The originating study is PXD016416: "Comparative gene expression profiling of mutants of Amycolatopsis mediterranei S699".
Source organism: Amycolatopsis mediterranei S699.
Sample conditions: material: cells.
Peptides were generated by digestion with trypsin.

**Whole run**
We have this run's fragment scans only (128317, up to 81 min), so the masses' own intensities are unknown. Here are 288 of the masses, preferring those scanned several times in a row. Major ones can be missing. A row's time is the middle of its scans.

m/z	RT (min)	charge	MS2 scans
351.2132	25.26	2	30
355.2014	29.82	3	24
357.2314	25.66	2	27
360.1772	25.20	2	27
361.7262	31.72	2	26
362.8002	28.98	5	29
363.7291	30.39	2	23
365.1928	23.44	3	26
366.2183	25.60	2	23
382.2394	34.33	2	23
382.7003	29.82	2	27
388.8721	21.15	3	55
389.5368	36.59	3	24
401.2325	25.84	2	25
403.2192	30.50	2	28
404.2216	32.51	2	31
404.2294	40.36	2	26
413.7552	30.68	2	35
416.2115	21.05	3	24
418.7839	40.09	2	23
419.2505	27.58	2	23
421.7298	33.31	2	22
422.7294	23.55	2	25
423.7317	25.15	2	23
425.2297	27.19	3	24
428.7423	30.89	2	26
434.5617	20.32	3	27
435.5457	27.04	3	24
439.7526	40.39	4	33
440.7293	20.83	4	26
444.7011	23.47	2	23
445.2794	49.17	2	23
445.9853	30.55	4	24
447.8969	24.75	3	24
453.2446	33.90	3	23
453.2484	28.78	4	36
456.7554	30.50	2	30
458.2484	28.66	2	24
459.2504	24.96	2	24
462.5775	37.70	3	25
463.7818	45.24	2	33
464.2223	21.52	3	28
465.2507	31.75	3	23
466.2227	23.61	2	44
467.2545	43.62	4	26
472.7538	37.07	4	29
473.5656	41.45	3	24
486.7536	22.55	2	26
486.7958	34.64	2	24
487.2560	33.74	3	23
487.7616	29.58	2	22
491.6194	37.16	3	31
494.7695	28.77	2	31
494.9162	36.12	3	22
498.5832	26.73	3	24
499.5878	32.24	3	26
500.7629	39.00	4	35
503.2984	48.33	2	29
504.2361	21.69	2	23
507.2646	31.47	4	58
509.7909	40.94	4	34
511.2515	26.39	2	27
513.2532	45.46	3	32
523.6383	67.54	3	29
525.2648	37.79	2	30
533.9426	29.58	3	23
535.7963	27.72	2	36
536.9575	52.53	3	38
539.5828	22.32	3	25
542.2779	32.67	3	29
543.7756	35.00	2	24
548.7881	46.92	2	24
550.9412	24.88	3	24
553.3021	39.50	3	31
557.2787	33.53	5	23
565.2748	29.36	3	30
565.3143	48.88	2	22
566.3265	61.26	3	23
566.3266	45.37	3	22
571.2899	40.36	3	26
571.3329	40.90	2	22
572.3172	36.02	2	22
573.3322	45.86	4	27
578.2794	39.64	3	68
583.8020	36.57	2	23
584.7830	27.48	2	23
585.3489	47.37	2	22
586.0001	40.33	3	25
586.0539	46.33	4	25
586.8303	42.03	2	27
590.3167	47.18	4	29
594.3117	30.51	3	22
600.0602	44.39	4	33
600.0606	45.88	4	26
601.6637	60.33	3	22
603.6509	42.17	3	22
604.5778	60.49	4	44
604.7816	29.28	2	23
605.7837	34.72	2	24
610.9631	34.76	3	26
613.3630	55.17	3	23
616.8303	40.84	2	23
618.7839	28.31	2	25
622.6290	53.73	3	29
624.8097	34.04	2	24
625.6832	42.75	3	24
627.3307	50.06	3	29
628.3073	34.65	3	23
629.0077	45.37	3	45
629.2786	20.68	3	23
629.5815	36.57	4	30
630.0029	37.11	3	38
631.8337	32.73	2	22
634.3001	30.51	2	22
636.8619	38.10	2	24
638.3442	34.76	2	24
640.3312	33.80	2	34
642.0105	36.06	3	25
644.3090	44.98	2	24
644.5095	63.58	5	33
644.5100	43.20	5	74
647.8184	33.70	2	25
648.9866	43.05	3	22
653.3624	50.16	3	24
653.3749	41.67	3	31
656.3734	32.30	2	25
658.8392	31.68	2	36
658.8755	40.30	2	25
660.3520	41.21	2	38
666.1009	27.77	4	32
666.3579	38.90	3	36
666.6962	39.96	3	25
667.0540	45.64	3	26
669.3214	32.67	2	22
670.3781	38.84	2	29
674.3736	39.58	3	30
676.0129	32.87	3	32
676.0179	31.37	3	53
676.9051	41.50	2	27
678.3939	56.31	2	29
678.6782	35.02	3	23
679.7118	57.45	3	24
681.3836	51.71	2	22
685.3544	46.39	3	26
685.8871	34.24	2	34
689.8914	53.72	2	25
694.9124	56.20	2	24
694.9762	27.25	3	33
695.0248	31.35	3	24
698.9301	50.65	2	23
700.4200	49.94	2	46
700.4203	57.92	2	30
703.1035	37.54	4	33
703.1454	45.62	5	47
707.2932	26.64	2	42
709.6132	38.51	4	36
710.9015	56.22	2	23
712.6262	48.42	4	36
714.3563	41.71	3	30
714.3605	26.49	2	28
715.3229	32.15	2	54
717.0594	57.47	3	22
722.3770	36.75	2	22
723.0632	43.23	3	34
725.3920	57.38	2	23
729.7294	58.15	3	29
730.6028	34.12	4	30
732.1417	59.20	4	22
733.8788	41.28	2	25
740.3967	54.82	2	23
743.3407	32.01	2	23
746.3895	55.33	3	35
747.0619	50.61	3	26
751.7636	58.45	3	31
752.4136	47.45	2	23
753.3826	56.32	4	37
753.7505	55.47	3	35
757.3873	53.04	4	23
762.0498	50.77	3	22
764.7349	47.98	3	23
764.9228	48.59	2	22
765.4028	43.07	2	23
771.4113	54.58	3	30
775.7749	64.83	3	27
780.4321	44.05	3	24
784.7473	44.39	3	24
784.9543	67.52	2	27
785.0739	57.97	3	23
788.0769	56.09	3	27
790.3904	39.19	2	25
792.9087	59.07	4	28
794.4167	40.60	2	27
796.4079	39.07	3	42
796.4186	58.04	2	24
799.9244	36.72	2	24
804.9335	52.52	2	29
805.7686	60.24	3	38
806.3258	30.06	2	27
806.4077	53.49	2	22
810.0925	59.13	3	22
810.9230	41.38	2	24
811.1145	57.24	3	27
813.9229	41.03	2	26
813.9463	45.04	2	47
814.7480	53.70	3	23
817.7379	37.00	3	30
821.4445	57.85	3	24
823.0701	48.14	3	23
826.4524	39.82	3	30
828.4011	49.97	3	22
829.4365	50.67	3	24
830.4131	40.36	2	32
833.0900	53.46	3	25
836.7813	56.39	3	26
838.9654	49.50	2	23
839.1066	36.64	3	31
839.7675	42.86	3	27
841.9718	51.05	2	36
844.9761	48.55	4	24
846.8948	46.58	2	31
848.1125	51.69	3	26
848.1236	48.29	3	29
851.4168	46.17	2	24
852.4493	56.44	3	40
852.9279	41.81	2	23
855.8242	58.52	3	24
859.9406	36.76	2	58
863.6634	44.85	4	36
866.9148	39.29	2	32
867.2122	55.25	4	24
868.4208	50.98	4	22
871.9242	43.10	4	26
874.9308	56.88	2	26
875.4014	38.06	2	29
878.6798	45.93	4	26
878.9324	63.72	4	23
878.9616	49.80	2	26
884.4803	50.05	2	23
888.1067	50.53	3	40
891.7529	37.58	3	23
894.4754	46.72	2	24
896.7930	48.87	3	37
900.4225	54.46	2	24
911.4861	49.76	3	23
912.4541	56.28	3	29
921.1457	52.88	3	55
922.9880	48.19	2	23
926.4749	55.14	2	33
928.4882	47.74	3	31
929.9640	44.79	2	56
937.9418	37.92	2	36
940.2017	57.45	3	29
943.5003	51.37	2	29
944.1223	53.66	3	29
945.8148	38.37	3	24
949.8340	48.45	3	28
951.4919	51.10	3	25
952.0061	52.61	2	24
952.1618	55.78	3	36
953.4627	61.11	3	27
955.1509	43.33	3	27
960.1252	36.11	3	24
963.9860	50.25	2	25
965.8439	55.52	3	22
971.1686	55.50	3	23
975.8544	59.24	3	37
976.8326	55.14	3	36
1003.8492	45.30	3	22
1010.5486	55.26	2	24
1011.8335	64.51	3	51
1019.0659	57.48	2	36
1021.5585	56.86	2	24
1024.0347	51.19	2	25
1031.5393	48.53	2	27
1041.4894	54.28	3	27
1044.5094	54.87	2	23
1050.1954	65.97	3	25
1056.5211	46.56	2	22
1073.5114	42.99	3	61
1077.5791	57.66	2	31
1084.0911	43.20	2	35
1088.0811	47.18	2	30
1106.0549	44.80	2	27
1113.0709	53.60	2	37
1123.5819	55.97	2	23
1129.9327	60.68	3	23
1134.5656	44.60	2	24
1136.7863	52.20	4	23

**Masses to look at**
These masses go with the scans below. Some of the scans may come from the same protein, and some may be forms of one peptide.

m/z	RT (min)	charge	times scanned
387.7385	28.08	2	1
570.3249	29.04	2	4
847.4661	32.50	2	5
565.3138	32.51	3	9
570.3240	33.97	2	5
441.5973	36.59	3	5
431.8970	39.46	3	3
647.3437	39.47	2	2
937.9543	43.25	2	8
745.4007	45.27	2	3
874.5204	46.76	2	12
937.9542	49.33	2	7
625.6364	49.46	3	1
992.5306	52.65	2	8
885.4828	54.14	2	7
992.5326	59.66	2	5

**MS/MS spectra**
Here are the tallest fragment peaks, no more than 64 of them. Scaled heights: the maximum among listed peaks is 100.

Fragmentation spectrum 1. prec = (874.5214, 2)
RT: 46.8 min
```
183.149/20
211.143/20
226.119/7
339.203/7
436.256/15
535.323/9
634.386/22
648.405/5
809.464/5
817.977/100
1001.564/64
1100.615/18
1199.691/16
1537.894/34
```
Peptide call: IPPQIVVPIASGSQLTK
Est. probability: 0.90
Source protein: Threonine synthase (RAM_34305, A0A9R0P324)
Identified fragments: 183.15 (a2); 211.14 (b2); 226.12 (int PQ); 339.20 (int PQI); 436.26 (b4); 535.32 (int PPQIV); 648.41 (b6); 809.46 (y16-NH3²⁺); 817.98 (y16²⁺); 1001.56 (y10); 1100.62 (y11); 1199.69 (y12); 1537.89 (y15)

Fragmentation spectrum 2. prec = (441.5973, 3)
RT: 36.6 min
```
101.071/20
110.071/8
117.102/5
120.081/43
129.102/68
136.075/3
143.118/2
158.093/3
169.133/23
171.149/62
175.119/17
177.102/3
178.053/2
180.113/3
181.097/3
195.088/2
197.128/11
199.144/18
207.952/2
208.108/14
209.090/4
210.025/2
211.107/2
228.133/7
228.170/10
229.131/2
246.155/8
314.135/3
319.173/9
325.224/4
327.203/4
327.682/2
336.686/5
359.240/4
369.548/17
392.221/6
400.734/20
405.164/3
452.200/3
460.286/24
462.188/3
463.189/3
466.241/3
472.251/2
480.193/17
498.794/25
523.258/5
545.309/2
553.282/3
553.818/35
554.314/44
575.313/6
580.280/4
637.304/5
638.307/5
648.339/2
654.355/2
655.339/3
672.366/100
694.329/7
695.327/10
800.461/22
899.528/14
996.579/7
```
Peptide call: VVQPVKPDTIAR
Est. probability: 0.99
Source protein: Threonine synthase (RAM_34305, A0A9R0P324)
Identified fragments: 101.07 (imm. Q); 158.09 (y1-NH3); 169.13 (int PV-CO); 171.15 (a2); 175.12 (y1); 197.13 (int PV); 199.14 (b2); 228.13 (int VQ); 228.17 (int VK); 229.13 (y2-NH3); 246.16 (y2); 314.14 (int PDT); 325.22 (int PVK); 327.20 (b3); 327.68 (y6-H2O²⁺); 336.69 (y6²⁺); 359.24 (y3); 392.22 (y7-NH3²⁺); 400.73 (y7²⁺); 460.29 (y4); 498.79 (y9²⁺); 553.82 (y10-H2O²⁺); 554.31 (y10-NH3²⁺); 575.31 (y5); 654.36 (y6-H2O); 655.34 (y6-NH3); 672.37 (y6); 800.46 (y7); 899.53 (y8); 996.58 (y9)

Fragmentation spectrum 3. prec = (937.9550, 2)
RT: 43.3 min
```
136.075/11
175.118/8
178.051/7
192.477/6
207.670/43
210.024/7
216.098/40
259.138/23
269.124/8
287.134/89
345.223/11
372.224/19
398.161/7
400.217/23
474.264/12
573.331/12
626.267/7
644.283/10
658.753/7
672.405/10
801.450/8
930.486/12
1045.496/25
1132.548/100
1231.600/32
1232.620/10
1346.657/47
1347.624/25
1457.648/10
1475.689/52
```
Peptide call: TGGAIEDVSDEEVVEGIR
Est. probability: 0.99
Source protein: Threonine synthase (RAM_34305, A0A9R0P324)
Identified fragments: 175.12 (y1); 216.10 (b3); 259.14 (a4); 269.12 (b4-H2O); 287.13 (b4); 345.22 (y3); 372.22 (a5); 400.22 (b5); 474.26 (y4); 573.33 (y5); 626.27 (b7-H2O); 644.28 (b7); 672.41 (y6); 801.45 (y7); 930.49 (y8); 1045.50 (y9); 1132.55 (y10); 1231.60 (y11); 1346.66 (y12); 1457.65 (y13-H2O); 1475.69 (y13)

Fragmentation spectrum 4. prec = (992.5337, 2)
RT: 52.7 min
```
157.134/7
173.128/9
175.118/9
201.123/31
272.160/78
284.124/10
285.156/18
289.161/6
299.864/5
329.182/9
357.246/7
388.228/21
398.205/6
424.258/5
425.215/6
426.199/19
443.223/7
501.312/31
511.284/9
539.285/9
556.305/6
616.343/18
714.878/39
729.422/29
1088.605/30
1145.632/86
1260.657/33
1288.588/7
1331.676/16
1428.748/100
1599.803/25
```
Peptide call: SLAIGNPADGPYVLDIVNR
Est. probability: 0.99
Source protein: Threonine synthase (RAM_34305, A0A9R0P324)
Identified fragments: 173.13 (a2); 175.12 (y1); 201.12 (b2); 272.16 (b3); 284.12 (int PAD); 285.16 (int IGN); 289.16 (y2); 388.23 (y3); 424.26 (b5-H2O); 501.31 (y4); 539.29 (b6-NH3); 556.31 (b6); 616.34 (y5); 714.88 (y13²⁺); 729.42 (y6); 1088.61 (y9); 1145.63 (y10); 1260.66 (y11); 1331.68 (y12); 1428.75 (y13); 1599.80 (y15)

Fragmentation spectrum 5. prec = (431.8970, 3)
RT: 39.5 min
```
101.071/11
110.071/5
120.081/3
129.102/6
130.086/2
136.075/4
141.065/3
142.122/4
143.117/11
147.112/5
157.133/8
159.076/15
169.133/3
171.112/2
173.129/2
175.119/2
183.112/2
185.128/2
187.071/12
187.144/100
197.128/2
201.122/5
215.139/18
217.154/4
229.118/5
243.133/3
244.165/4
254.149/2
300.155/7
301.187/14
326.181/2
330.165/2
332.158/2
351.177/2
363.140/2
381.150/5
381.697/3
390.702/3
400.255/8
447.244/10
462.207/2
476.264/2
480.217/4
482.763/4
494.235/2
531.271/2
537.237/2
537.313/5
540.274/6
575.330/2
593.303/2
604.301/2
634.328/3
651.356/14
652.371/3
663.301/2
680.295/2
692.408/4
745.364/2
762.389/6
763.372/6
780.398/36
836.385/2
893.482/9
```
Peptide call: TLDAIENHVGPK
Est. probability: 0.99
Source protein: Threonine synthase (RAM_34305, A0A9R0P324)
Identified fragments: 110.07 (imm. H); 129.10 (y1-H2O); 130.09 (y1-NH3); 147.11 (y1); 157.13 (int AI-CO); 159.08 (int DA-CO); 185.13 (int AI); 187.07 (int DA); 187.14 (a2); 197.13 (b2-H2O); 201.12 (int LD-CO); 215.14 (b2); 229.12 (int LD); 243.13 (int IE); 244.17 (y2); 254.15 (int VGP); 300.16 (int LDA); 301.19 (y3); 326.18 (y6²⁺); 330.17 (b3); 351.18 (int NHV); 363.14 (int ENH-H2O); 381.15 (int ENH); 381.70 (y7-H2O²⁺); 390.70 (y7²⁺); 400.26 (y4); 447.24 (y8²⁺); 480.22 (int ENHV); 482.76 (y9²⁺); 494.24 (int IENH); 531.27 (y10-H2O²⁺); 537.31 (y5); 540.27 (y10²⁺); 634.33 (y6-NH3); 651.36 (y6); 762.39 (y7-H2O); 763.37 (y7-NH3); 780.40 (y7); 893.48 (y8)

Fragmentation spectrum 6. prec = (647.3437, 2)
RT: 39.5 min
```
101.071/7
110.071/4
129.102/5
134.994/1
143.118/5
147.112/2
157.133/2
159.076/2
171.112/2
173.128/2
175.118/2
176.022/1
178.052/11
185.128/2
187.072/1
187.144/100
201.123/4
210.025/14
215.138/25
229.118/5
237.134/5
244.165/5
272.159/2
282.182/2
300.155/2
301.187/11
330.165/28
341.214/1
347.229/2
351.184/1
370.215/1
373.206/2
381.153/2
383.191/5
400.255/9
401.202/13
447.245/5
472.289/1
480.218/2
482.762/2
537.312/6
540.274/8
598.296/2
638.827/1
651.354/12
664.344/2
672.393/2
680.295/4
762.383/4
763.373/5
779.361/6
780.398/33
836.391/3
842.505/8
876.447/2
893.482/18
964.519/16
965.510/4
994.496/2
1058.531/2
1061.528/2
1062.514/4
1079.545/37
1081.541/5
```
Same neutral mass as scan 5, at another charge and at about the same time. Shared peaks include that scan's y4, y5, y6, y7, y8, y8²⁺, y9²⁺ and y10²⁺.
Peptide call: TLDAIENHVGPK
Est. probability: 0.99
Source protein: Threonine synthase (RAM_34305, A0A9R0P324)
Identified fragments: 110.07 (imm. H); 129.10 (y1-H2O); 147.11 (y1); 157.13 (int AI-CO); 159.08 (int DA-CO); 185.13 (int AI); 187.07 (int DA); 187.14 (a2); 201.12 (int LD-CO); 215.14 (b2); 229.12 (int LD); 237.13 (int HV); 244.17 (y2); 300.16 (int LDA); 301.19 (y3); 330.17 (b3); 373.21 (a4); 381.15 (int ENH); 383.19 (b4-H2O); 400.26 (y4); 401.20 (b4); 447.25 (y8²⁺); 480.22 (int ENHV); 482.76 (y9²⁺); 537.31 (y5); 540.27 (y10²⁺); 638.83 (precursor-NH3²⁺); 651.35 (y6); 762.38 (y7-H2O); 763.37 (y7-NH3); 780.40 (y7); 876.45 (y8-NH3); 893.48 (y8); 964.52 (y9); 1061.53 (y10-H2O); 1062.51 (y10-NH3); 1079.55 (y10)

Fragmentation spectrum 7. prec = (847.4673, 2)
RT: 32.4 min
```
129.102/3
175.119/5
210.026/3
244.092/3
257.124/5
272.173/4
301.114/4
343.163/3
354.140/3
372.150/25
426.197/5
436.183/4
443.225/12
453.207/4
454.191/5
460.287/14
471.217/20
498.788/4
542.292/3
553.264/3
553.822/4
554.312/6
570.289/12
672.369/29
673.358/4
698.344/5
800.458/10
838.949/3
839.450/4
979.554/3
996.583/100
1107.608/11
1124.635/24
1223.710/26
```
Relative to scan 2, the neutral mass is about 371.15 Da heavier. The peaks in common include scan 2's y1, y4, y6, y7, y9 and y9²⁺. Moved by the same mass: that scan's b2 to 570.29 (b6 here), b3 to 698.34 (b7 here).
Peptide call: AGQDVVQPVKPDTIAR
Est. probability: 0.99
Source protein: Threonine synthase (RAM_34305, A0A9R0P324)
Identified fragments: 175.12 (y1); 244.09 (int QD); 257.12 (b3); 301.11 (int GQD); 343.16 (int QDV); 354.14 (b4-H2O); 372.15 (b4); 443.23 (a5); 453.21 (b5-H2O); 454.19 (b5-NH3); 460.29 (y4); 471.22 (b5); 498.79 (y9²⁺); 542.29 (a6); 553.26 (b6-NH3); 553.82 (y10-H2O²⁺); 554.31 (y10-NH3²⁺); 570.29 (b6); 672.37 (y6); 698.34 (b7); 800.46 (y7); 838.95 (precursor-NH3²⁺); 839.45 (precursor-NH3²⁺ iso1); 979.55 (y9-NH3); 996.58 (y9); 1107.61 (y10-NH3); 1124.64 (y10); 1223.71 (y11)

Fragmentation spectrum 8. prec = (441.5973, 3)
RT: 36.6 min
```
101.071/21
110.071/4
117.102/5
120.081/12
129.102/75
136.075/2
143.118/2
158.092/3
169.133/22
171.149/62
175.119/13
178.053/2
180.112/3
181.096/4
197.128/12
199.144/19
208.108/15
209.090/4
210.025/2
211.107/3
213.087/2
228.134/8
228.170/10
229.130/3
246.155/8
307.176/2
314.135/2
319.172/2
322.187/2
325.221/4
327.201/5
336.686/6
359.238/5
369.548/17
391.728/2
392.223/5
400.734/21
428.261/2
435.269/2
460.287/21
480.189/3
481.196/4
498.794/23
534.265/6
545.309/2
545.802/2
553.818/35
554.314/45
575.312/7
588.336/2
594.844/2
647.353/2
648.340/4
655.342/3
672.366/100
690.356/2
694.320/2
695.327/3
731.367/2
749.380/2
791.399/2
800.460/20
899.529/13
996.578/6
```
Same precursor as scan 2 and at about the same time. Recurring here: that scan's y5, y6, y6²⁺, y7, y7²⁺, y8, y9 and y9²⁺.
Peptide call: VVQPVKPDTIAR
Est. probability: 0.99
Source protein: Threonine synthase (RAM_34305, A0A9R0P324)
Identified fragments: 101.07 (imm. Q); 158.09 (y1-NH3); 169.13 (int PV-CO); 171.15 (a2); 175.12 (y1); 197.13 (int PV); 199.14 (b2); 213.09 (int PD); 228.13 (int VQ); 228.17 (int VK); 229.13 (y2-NH3); 246.16 (y2); 314.14 (int PDT); 325.22 (int PVK); 327.20 (b3); 336.69 (y6²⁺); 359.24 (y3); 391.73 (y7-H2O²⁺); 392.22 (y7-NH3²⁺); 400.73 (y7²⁺); 460.29 (y4); 498.79 (y9²⁺); 553.82 (y10-H2O²⁺); 554.31 (y10-NH3²⁺); 575.31 (y5); 655.34 (y6-NH3); 672.37 (y6); 800.46 (y7); 899.53 (y8); 996.58 (y9)

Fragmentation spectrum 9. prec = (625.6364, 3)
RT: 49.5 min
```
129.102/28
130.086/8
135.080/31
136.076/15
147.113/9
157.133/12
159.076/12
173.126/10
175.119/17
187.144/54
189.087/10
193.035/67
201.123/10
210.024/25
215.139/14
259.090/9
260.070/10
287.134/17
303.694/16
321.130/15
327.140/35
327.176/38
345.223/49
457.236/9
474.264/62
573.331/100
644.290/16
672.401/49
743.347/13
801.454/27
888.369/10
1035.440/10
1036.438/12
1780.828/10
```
Same neutral mass as scan 3, in a different charge state, but 6 min later. The peaks in common include that scan's b4, b7, y1, y3, y4, y5, y6 and y7.
Peptide call: TGGAIEDVSDEEVVEGIR
Est. probability: 0.99
Source protein: Threonine synthase (RAM_34305, A0A9R0P324)
Identified fragments: 159.08 (b2); 175.12 (y1); 259.09 (int EE); 287.13 (b4); 345.22 (y3); 457.24 (y4-NH3); 474.26 (y4); 573.33 (y5); 644.29 (b7); 672.40 (y6); 743.35 (b8); 801.45 (y7)

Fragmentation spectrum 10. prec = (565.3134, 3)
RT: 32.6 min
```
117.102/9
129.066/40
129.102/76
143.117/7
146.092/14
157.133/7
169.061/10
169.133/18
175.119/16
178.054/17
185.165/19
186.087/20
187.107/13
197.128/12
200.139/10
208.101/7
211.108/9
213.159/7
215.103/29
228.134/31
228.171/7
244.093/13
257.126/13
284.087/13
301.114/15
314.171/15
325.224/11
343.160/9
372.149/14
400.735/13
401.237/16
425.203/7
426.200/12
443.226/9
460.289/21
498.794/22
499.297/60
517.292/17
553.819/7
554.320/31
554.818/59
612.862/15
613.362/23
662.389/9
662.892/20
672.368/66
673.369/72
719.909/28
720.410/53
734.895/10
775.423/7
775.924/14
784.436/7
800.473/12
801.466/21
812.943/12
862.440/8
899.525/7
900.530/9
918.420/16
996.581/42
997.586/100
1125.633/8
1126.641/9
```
The same neutral mass as scan 7, at another charge and at about the same time. Shared peaks include scan 7's b3, b4, y1, y4, y6, y7, y9 and y9²⁺.
Peptide call: AGQDVVQPVKPDTIAR
Est. probability: 0.99
Source protein: Threonine synthase (RAM_34305, A0A9R0P324)
Identified fragments: 129.07 (b2); 175.12 (y1); 257.13 (b3); 301.11 (int GQD); 314.17 (int DVV); 325.22 (int PVK); 343.16 (int QDV); 372.15 (b4); 400.74 (y7²⁺); 460.29 (y4); 498.79 (y9²⁺); 553.82 (y10-H2O²⁺); 554.32 (y10-NH3²⁺); 672.37 (y6); 800.47 (y7); 899.53 (y8); 996.58 (y9)

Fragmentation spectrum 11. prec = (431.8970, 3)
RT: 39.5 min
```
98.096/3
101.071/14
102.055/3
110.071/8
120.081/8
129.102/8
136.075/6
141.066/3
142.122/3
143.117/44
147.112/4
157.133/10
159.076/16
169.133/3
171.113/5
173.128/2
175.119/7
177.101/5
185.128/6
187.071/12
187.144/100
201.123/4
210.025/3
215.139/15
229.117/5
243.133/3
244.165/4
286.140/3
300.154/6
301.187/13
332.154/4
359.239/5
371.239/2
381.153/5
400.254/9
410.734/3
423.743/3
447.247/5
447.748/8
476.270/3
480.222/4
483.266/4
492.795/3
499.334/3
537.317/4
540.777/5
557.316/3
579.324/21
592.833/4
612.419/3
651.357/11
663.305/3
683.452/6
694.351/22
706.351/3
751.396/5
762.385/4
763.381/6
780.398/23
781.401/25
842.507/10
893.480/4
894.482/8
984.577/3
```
Same precursor as scan 5 and at about the same time. Recurring here: scan 5's y2, y3, y4, y5, y6, y7, y8 and y8²⁺.
Peptide call: TLDAIENHVGPK
Est. probability: 0.99
Source protein: Threonine synthase (RAM_34305, A0A9R0P324)
Identified fragments: 102.06 (imm. E); 110.07 (imm. H); 129.10 (y1-H2O); 147.11 (y1); 187.14 (a2); 215.14 (b2); 244.17 (y2); 300.15 (int LDA); 301.19 (y3); 381.15 (int ENH); 400.25 (y4); 447.25 (y8²⁺); 480.22 (int ENHV); 537.32 (y5); 651.36 (y6); 762.39 (y7-H2O); 763.38 (y7-NH3); 780.40 (y7); 893.48 (y8)

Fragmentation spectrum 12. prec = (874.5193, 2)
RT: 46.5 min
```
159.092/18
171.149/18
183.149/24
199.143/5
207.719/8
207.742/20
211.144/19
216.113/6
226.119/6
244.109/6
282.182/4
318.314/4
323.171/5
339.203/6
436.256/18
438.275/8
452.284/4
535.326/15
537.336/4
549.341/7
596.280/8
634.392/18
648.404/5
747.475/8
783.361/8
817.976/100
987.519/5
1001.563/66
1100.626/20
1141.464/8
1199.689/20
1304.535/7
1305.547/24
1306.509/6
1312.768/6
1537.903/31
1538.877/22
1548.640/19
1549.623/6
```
Same precursor as scan 1 and at about the same time. Shared peaks include that scan's b2, b4, b6, y10, y11, y12, y15 and y16²⁺.
Peptide call: IPPQIVVPIASGSQLTK
Est. probability: 0.90
Source protein: Threonine synthase (RAM_34305, A0A9R0P324)
Identified fragments: 171.15 (int VV-CO); 183.15 (a2); 199.14 (int VV); 211.14 (b2); 226.12 (int PQ); 282.18 (int PIA); 323.17 (int PPQ); 339.20 (int PQI); 436.26 (b4); 535.33 (int PPQIV); 537.34 (int PQIVV); 549.34 (b5); 634.39 (int PPQIVV); 648.40 (b6); 747.48 (b7); 817.98 (y16²⁺); 1001.56 (y10); 1100.63 (y11); 1199.69 (y12); 1312.77 (y13); 1537.90 (y15)

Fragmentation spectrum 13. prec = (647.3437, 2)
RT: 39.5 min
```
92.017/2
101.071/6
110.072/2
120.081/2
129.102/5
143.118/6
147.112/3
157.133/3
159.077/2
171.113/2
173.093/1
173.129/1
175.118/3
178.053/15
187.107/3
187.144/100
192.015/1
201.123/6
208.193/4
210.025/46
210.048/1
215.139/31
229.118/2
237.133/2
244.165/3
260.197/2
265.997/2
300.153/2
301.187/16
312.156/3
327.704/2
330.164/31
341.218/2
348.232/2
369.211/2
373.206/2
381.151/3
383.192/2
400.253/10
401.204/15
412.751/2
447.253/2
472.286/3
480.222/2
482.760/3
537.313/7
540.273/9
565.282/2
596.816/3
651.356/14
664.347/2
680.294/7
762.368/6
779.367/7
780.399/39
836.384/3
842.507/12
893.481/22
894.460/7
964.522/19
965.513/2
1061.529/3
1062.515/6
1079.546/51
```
Same precursor as scan 6 and at about the same time. The peaks in common include scan 6's y5, y6, y7, y8, y9, y9²⁺, y10 and y10²⁺.
Peptide call: TLDAIENHVGPK
Est. probability: 0.99
Source protein: Threonine synthase (RAM_34305, A0A9R0P324)
Identified fragments: 110.07 (imm. H); 129.10 (y1-H2O); 147.11 (y1); 187.14 (a2); 201.12 (int LD-CO); 215.14 (b2); 229.12 (int LD); 237.13 (int HV); 244.17 (y2); 300.15 (int LDA); 301.19 (y3); 312.16 (b3-H2O); 330.16 (b3); 373.21 (a4); 381.15 (int ENH); 383.19 (b4-H2O); 400.25 (y4); 401.20 (b4); 480.22 (int ENHV); 482.76 (y9²⁺); 537.31 (y5); 540.27 (y10²⁺); 565.28 (b11-H2O²⁺); 596.82 (y11²⁺); 651.36 (y6); 780.40 (y7); 893.48 (y8); 964.52 (y9); 1061.53 (y10-H2O); 1062.52 (y10-NH3); 1079.55 (y10)

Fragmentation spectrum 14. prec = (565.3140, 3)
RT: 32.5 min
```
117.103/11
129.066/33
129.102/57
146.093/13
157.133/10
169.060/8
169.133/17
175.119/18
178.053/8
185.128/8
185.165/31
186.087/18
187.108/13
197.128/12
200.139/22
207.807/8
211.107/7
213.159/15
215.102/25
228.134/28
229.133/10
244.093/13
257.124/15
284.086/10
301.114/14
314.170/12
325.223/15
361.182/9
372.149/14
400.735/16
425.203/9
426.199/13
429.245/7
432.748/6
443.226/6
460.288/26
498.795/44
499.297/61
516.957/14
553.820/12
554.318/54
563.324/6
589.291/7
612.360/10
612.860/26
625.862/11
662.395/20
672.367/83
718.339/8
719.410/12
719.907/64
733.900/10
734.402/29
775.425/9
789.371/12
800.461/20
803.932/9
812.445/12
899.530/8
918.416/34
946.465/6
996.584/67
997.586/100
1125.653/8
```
The same neutral mass as scan 7, in a different charge state and at about the same time. The peaks in common include that scan's b3, b4, y1, y4, y6, y7, y9 and y9²⁺.
Peptide call: AGQDVVQPVKPDTIAR
Est. probability: 0.99
Source protein: Threonine synthase (RAM_34305, A0A9R0P324)
Identified fragments: 129.07 (b2); 175.12 (y1); 257.12 (b3); 301.11 (int GQD); 314.17 (int DVV); 325.22 (int PVK); 372.15 (b4); 400.74 (y7²⁺); 460.29 (y4); 498.80 (y9²⁺); 553.82 (y10-H2O²⁺); 612.36 (y11²⁺); 672.37 (y6); 719.41 (y13²⁺); 800.46 (y7); 899.53 (y8); 996.58 (y9)

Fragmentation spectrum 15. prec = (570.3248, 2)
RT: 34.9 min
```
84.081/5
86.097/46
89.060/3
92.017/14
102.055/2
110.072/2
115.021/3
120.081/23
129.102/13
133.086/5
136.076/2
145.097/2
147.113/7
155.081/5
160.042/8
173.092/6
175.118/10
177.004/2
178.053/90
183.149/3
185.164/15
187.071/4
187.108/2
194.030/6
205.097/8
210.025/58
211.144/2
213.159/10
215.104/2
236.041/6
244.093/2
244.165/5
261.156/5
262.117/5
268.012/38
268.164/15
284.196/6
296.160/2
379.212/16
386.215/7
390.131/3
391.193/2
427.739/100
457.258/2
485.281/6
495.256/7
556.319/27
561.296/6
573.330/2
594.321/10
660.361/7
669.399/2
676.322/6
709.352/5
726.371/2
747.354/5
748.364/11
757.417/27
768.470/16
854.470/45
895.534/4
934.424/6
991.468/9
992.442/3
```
Peptide call: ATLPPSAAAVNK
Est. probability: 0.99
Source protein: Threonine synthase (RAM_34305, A0A9R0P324)
Identified fragments: 84.08 (imm. K-NH3); 86.10 (imm. L/I); 129.10 (y1-H2O); 145.10 (a2); 147.11 (y1); 155.08 (b2-H2O); 173.09 (b2); 183.15 (int LP-CO); 211.14 (int LP); 261.16 (y2); 268.16 (b3-H2O); 379.21 (y8²⁺); 427.74 (y9²⁺); 485.28 (y5-NH3); 495.26 (int PPSAAA); 556.32 (y6-NH3); 573.33 (y6); 660.36 (y7); 757.42 (y8); 854.47 (y9)
Likely also present: FGGEADAVTDR (2+), giving 175.12 (y1); 205.10 (b2); 262.12 (b3); 391.19 (y3); 561.30 (y5); 676.32 (y6)

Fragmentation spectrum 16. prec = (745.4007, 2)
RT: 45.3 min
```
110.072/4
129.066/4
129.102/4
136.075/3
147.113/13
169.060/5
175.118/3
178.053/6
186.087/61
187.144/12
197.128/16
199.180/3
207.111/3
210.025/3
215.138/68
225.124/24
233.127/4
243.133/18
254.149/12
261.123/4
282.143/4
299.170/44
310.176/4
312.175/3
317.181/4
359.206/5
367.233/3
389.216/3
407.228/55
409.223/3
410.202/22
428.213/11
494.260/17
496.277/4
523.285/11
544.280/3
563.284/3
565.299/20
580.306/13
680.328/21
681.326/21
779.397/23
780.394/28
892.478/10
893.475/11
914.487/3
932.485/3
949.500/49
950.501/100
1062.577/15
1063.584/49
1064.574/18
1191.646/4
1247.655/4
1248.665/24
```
Peptide call: ELGQLGLVDASPYK
Est. probability: 0.99
Source protein: Threonine synthase (RAM_34305, A0A9R0P324)
Identified fragments: 129.10 (y1-H2O); 136.08 (imm. Y); 147.11 (y1); 186.09 (int GQ); 215.14 (a2); 225.12 (b2-H2O); 233.13 (int PY-CO); 243.13 (b2); 261.12 (int PY); 282.14 (b3-H2O); 299.17 (int LGQ); 310.18 (y2); 389.22 (y3-H2O); 407.23 (y3); 410.20 (b4-H2O); 428.21 (b4); 494.26 (y4); 523.29 (b5-H2O); 565.30 (y5); 580.31 (b6-H2O); 680.33 (y6); 779.40 (y7); 892.48 (y8); 893.48 (y8 iso1); 932.49 (y9-NH3); 949.50 (y9); 1062.58 (y10); 1247.66 (y12)

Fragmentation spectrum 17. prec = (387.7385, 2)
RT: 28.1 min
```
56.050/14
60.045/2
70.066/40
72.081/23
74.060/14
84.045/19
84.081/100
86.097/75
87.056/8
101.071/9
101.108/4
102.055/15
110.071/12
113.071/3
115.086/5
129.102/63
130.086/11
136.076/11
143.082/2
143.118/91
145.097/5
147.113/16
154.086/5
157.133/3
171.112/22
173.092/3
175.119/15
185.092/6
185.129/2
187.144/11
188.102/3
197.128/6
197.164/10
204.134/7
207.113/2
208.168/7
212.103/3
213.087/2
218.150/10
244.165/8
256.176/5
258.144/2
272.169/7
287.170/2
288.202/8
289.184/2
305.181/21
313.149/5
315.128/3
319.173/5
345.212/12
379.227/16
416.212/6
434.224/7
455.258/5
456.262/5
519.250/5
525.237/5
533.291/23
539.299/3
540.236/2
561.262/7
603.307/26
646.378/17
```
Peptide call: KLVETGK
Est. probability: 0.99
Source protein: Threonine synthase (RAM_34305, A0A9R0P324)
Identified fragments: 72.08 (imm. V); 74.06 (imm. T); 84.05 (imm. E-H2O); 84.08 (imm. K-NH3); 86.10 (imm. L/I); 101.11 (a1); 102.06 (imm. E); 129.10 (y1-H2O); 130.09 (y1-NH3); 147.11 (y1); 204.13 (y2); 258.14 (y5-H2O²⁺); 287.17 (y3-H2O); 305.18 (y3); 379.23 (precursor-NH3²⁺); 416.21 (y4-H2O); 434.22 (y4); 533.29 (y5); 646.38 (y6)

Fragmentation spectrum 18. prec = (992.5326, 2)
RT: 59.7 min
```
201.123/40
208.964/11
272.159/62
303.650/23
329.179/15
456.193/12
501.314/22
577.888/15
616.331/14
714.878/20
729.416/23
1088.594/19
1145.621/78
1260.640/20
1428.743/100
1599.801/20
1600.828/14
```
The same precursor as scan 4, but 7 min later. Shared peaks include scan 4's y5, y6, y9, y10, y11, y13, y13²⁺ and y15.
Peptide call: SLAIGNPADGPYVLDIVNR
Est. probability: 0.99
Source protein: Threonine synthase (RAM_34305, A0A9R0P324)
Identified fragments: 201.12 (b2); 272.16 (b3); 501.31 (y4); 616.33 (y5); 714.88 (y13²⁺); 729.42 (y6); 1088.59 (y9); 1145.62 (y10); 1260.64 (y11); 1428.74 (y13); 1599.80 (y15)

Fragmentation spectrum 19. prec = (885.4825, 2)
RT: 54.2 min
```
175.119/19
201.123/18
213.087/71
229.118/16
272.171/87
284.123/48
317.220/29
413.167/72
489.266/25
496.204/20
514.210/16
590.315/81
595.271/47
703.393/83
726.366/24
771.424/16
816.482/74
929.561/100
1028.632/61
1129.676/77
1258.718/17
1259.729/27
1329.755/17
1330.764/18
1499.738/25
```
Peptide call: LDPDAETVLLITGDGLK
Est. probability: 0.99
Source protein: Threonine synthase (RAM_34305, A0A9R0P324)
Identified fragments: 201.12 (a2); 213.09 (int DP); 229.12 (b2); 284.12 (int PDA); 317.22 (y3); 413.17 (int PDAE); 489.27 (y5); 514.21 (int PDAET); 590.32 (y6); 703.39 (y7); 771.42 (y15²⁺); 816.48 (y8); 929.56 (y9); 1028.63 (y10); 1129.68 (y11); 1258.72 (y12); 1329.76 (y13); 1330.76 (y13 iso1)

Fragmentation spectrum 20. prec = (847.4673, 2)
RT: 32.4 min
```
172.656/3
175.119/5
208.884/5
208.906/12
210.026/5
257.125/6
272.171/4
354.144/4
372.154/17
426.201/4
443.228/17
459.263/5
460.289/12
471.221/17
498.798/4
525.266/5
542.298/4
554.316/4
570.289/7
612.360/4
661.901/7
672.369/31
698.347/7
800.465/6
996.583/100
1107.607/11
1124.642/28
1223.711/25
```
Same precursor as scan 7 and at about the same time. Recurring here: scan 7's y1, y4, y6, y7, y9, y9²⁺, y10 and y11.
Peptide call: AGQDVVQPVKPDTIAR
Est. probability: 0.99
Source protein: Threonine synthase (RAM_34305, A0A9R0P324)
Identified fragments: 175.12 (y1); 257.13 (b3); 354.14 (b4-H2O); 372.15 (b4); 443.23 (a5); 460.29 (y4); 471.22 (b5); 498.80 (y9²⁺); 542.30 (a6); 554.32 (y10-NH3²⁺); 570.29 (b6); 612.36 (y11²⁺); 661.90 (y12²⁺); 672.37 (y6); 698.35 (b7); 800.47 (y7); 996.58 (y9); 1107.61 (y10-NH3); 1124.64 (y10); 1223.71 (y11)

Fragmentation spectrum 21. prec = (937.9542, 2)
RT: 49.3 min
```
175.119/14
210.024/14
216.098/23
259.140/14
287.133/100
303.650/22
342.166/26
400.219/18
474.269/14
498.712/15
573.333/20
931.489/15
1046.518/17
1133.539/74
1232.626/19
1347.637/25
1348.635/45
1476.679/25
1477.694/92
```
Same precursor as scan 3, but 6 min later. Shared peaks include that scan's b3, b4, b5, y1, y4 and y5.
Peptide call: TGGAIEDVSDEEVVEGIR
Est. probability: 0.90
Source protein: Threonine synthase (RAM_34305, A0A9R0P324)
Identified fragments: 175.12 (y1); 216.10 (b3); 259.14 (a4); 287.13 (b4); 400.22 (b5); 474.27 (y4); 573.33 (y5)

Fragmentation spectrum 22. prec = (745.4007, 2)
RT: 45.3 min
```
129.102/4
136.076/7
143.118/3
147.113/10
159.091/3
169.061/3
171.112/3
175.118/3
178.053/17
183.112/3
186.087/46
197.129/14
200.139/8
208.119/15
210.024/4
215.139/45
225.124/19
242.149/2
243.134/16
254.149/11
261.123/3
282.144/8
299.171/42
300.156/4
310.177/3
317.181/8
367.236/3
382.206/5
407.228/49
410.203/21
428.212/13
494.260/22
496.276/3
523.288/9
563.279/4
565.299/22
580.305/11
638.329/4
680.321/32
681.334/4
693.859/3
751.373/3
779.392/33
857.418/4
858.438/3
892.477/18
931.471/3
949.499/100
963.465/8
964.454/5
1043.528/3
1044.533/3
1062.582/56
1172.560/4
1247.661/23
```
Same precursor as scan 16 and at about the same time. Shared peaks include scan 16's y4, y5, y6, y7, y8, y9, y10 and y12.
Peptide call: ELGQLGLVDASPYK
Est. probability: 0.99
Source protein: Threonine synthase (RAM_34305, A0A9R0P324)
Identified fragments: 129.10 (y1-H2O); 136.08 (imm. Y); 143.12 (int LG-CO); 147.11 (y1); 171.11 (int LG); 186.09 (int GQ); 215.14 (a2); 225.12 (b2-H2O); 242.15 (int QL); 243.13 (b2); 261.12 (int PY); 282.14 (b3-H2O); 299.17 (int LGQ); 300.16 (b3); 310.18 (y2); 407.23 (y3); 410.20 (b4-H2O); 428.21 (b4); 494.26 (y4); 523.29 (b5-H2O); 565.30 (y5); 580.31 (b6-H2O); 680.32 (y6); 779.39 (y7); 892.48 (y8); 949.50 (y9); 1062.58 (y10); 1247.66 (y12)

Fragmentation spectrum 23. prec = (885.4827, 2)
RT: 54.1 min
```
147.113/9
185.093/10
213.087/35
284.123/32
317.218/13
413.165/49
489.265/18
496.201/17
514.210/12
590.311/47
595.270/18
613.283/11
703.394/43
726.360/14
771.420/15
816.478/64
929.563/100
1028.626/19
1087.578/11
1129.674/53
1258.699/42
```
Same precursor as scan 19 and at about the same time. The peaks in common include that scan's y5, y6, y7, y8, y9, y10, y11 and y15²⁺.
Peptide call: LDPDAETVLLITGDGLK
Est. probability: 0.99
Source protein: Threonine synthase (RAM_34305, A0A9R0P324)
Identified fragments: 147.11 (y1); 185.09 (int DP-CO); 213.09 (int DP); 284.12 (int PDA); 317.22 (y3); 413.17 (int PDAE); 489.27 (y5); 514.21 (int PDAET); 590.31 (y6); 613.28 (int PDAETV); 703.39 (y7); 771.42 (y15²⁺); 816.48 (y8); 929.56 (y9); 1028.63 (y10); 1129.67 (y11)

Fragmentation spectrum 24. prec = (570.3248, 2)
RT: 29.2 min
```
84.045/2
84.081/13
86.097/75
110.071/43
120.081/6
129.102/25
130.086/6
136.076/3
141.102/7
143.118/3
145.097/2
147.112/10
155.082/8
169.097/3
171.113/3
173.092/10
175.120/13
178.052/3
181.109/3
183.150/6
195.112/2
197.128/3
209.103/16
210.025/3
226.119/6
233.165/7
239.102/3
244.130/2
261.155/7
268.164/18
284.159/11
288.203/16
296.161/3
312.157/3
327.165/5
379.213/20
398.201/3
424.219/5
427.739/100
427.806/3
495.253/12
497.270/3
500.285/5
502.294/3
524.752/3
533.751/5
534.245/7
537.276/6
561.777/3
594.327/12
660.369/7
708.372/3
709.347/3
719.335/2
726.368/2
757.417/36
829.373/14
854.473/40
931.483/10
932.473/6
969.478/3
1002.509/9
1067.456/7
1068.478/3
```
The same precursor as scan 15, but 6 min earlier. The peaks in common include that scan's b2, y1, y2, y7, y8, y8²⁺, y9 and y9²⁺.
Peptide call: ATLPPSAAAVNK
Est. probability: 0.99
Source protein: Threonine synthase (RAM_34305, A0A9R0P324)
Identified fragments: 84.08 (imm. K-NH3); 86.10 (imm. L/I); 129.10 (y1-H2O); 130.09 (y1-NH3); 143.12 (int AV-CO); 145.10 (a2); 147.11 (y1); 155.08 (b2-H2O); 171.11 (int AV); 173.09 (b2); 195.11 (int PP); 244.13 (y2-NH3); 261.16 (y2); 268.16 (b3-H2O); 327.17 (int PSAA); 379.21 (y8²⁺); 398.20 (int PSAAA); 424.22 (int PPSAA); 427.74 (y9²⁺); 495.25 (int PPSAAA); 497.27 (int PSAAAV); 502.29 (y5); 660.37 (y7); 757.42 (y8); 854.47 (y9)

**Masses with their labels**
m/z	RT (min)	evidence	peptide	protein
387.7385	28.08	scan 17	KLVETGK	Threonine synthase (A0A9R0P324)
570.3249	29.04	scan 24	ATLPPSAAAVNK	Threonine synthase (A0A9R0P324)
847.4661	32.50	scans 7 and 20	AGQDVVQPVKPDTIAR	Threonine synthase (A0A9R0P324)
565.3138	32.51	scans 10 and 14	AGQDVVQPVKPDTIAR	Threonine synthase (A0A9R0P324)
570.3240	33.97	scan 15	ATLPPSAAAVNK	Threonine synthase (A0A9R0P324)
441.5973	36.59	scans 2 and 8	VVQPVKPDTIAR	Threonine synthase (A0A9R0P324)
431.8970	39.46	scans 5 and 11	TLDAIENHVGPK	Threonine synthase (A0A9R0P324)
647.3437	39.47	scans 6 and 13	TLDAIENHVGPK	Threonine synthase (A0A9R0P324)
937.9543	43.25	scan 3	TGGAIEDVSDEEVVEGIR	Threonine synthase (A0A9R0P324)
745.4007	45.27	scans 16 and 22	ELGQLGLVDASPYK	Threonine synthase (A0A9R0P324)
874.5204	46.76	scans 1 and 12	IPPQIVVPIASGSQLTK	Threonine synthase (A0A9R0P324)
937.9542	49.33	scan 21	TGGAIEDVSDEEVVEGIR	Threonine synthase (A0A9R0P324)
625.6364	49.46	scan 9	TGGAIEDVSDEEVVEGIR	Threonine synthase (A0A9R0P324)
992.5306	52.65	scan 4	SLAIGNPADGPYVLDIVNR	Threonine synthase (A0A9R0P324)
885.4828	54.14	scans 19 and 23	LDPDAETVLLITGDGLK	Threonine synthase (A0A9R0P324)
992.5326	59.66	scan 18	SLAIGNPADGPYVLDIVNR	Threonine synthase (A0A9R0P324)

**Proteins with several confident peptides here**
- Scans 1, 2, 3, 4, 5, 6, 7, 8, 9, 10, 11, 12, 13, 14, 15, 16, 17, 18, 19, 20, 21, 22, 23 and 24: 10 peptides of Threonine synthase (RAM_34305, A0A9R0P324). These scans cover residues 241-257, 264-277, 295-347 and 370-417 of its 421 residues.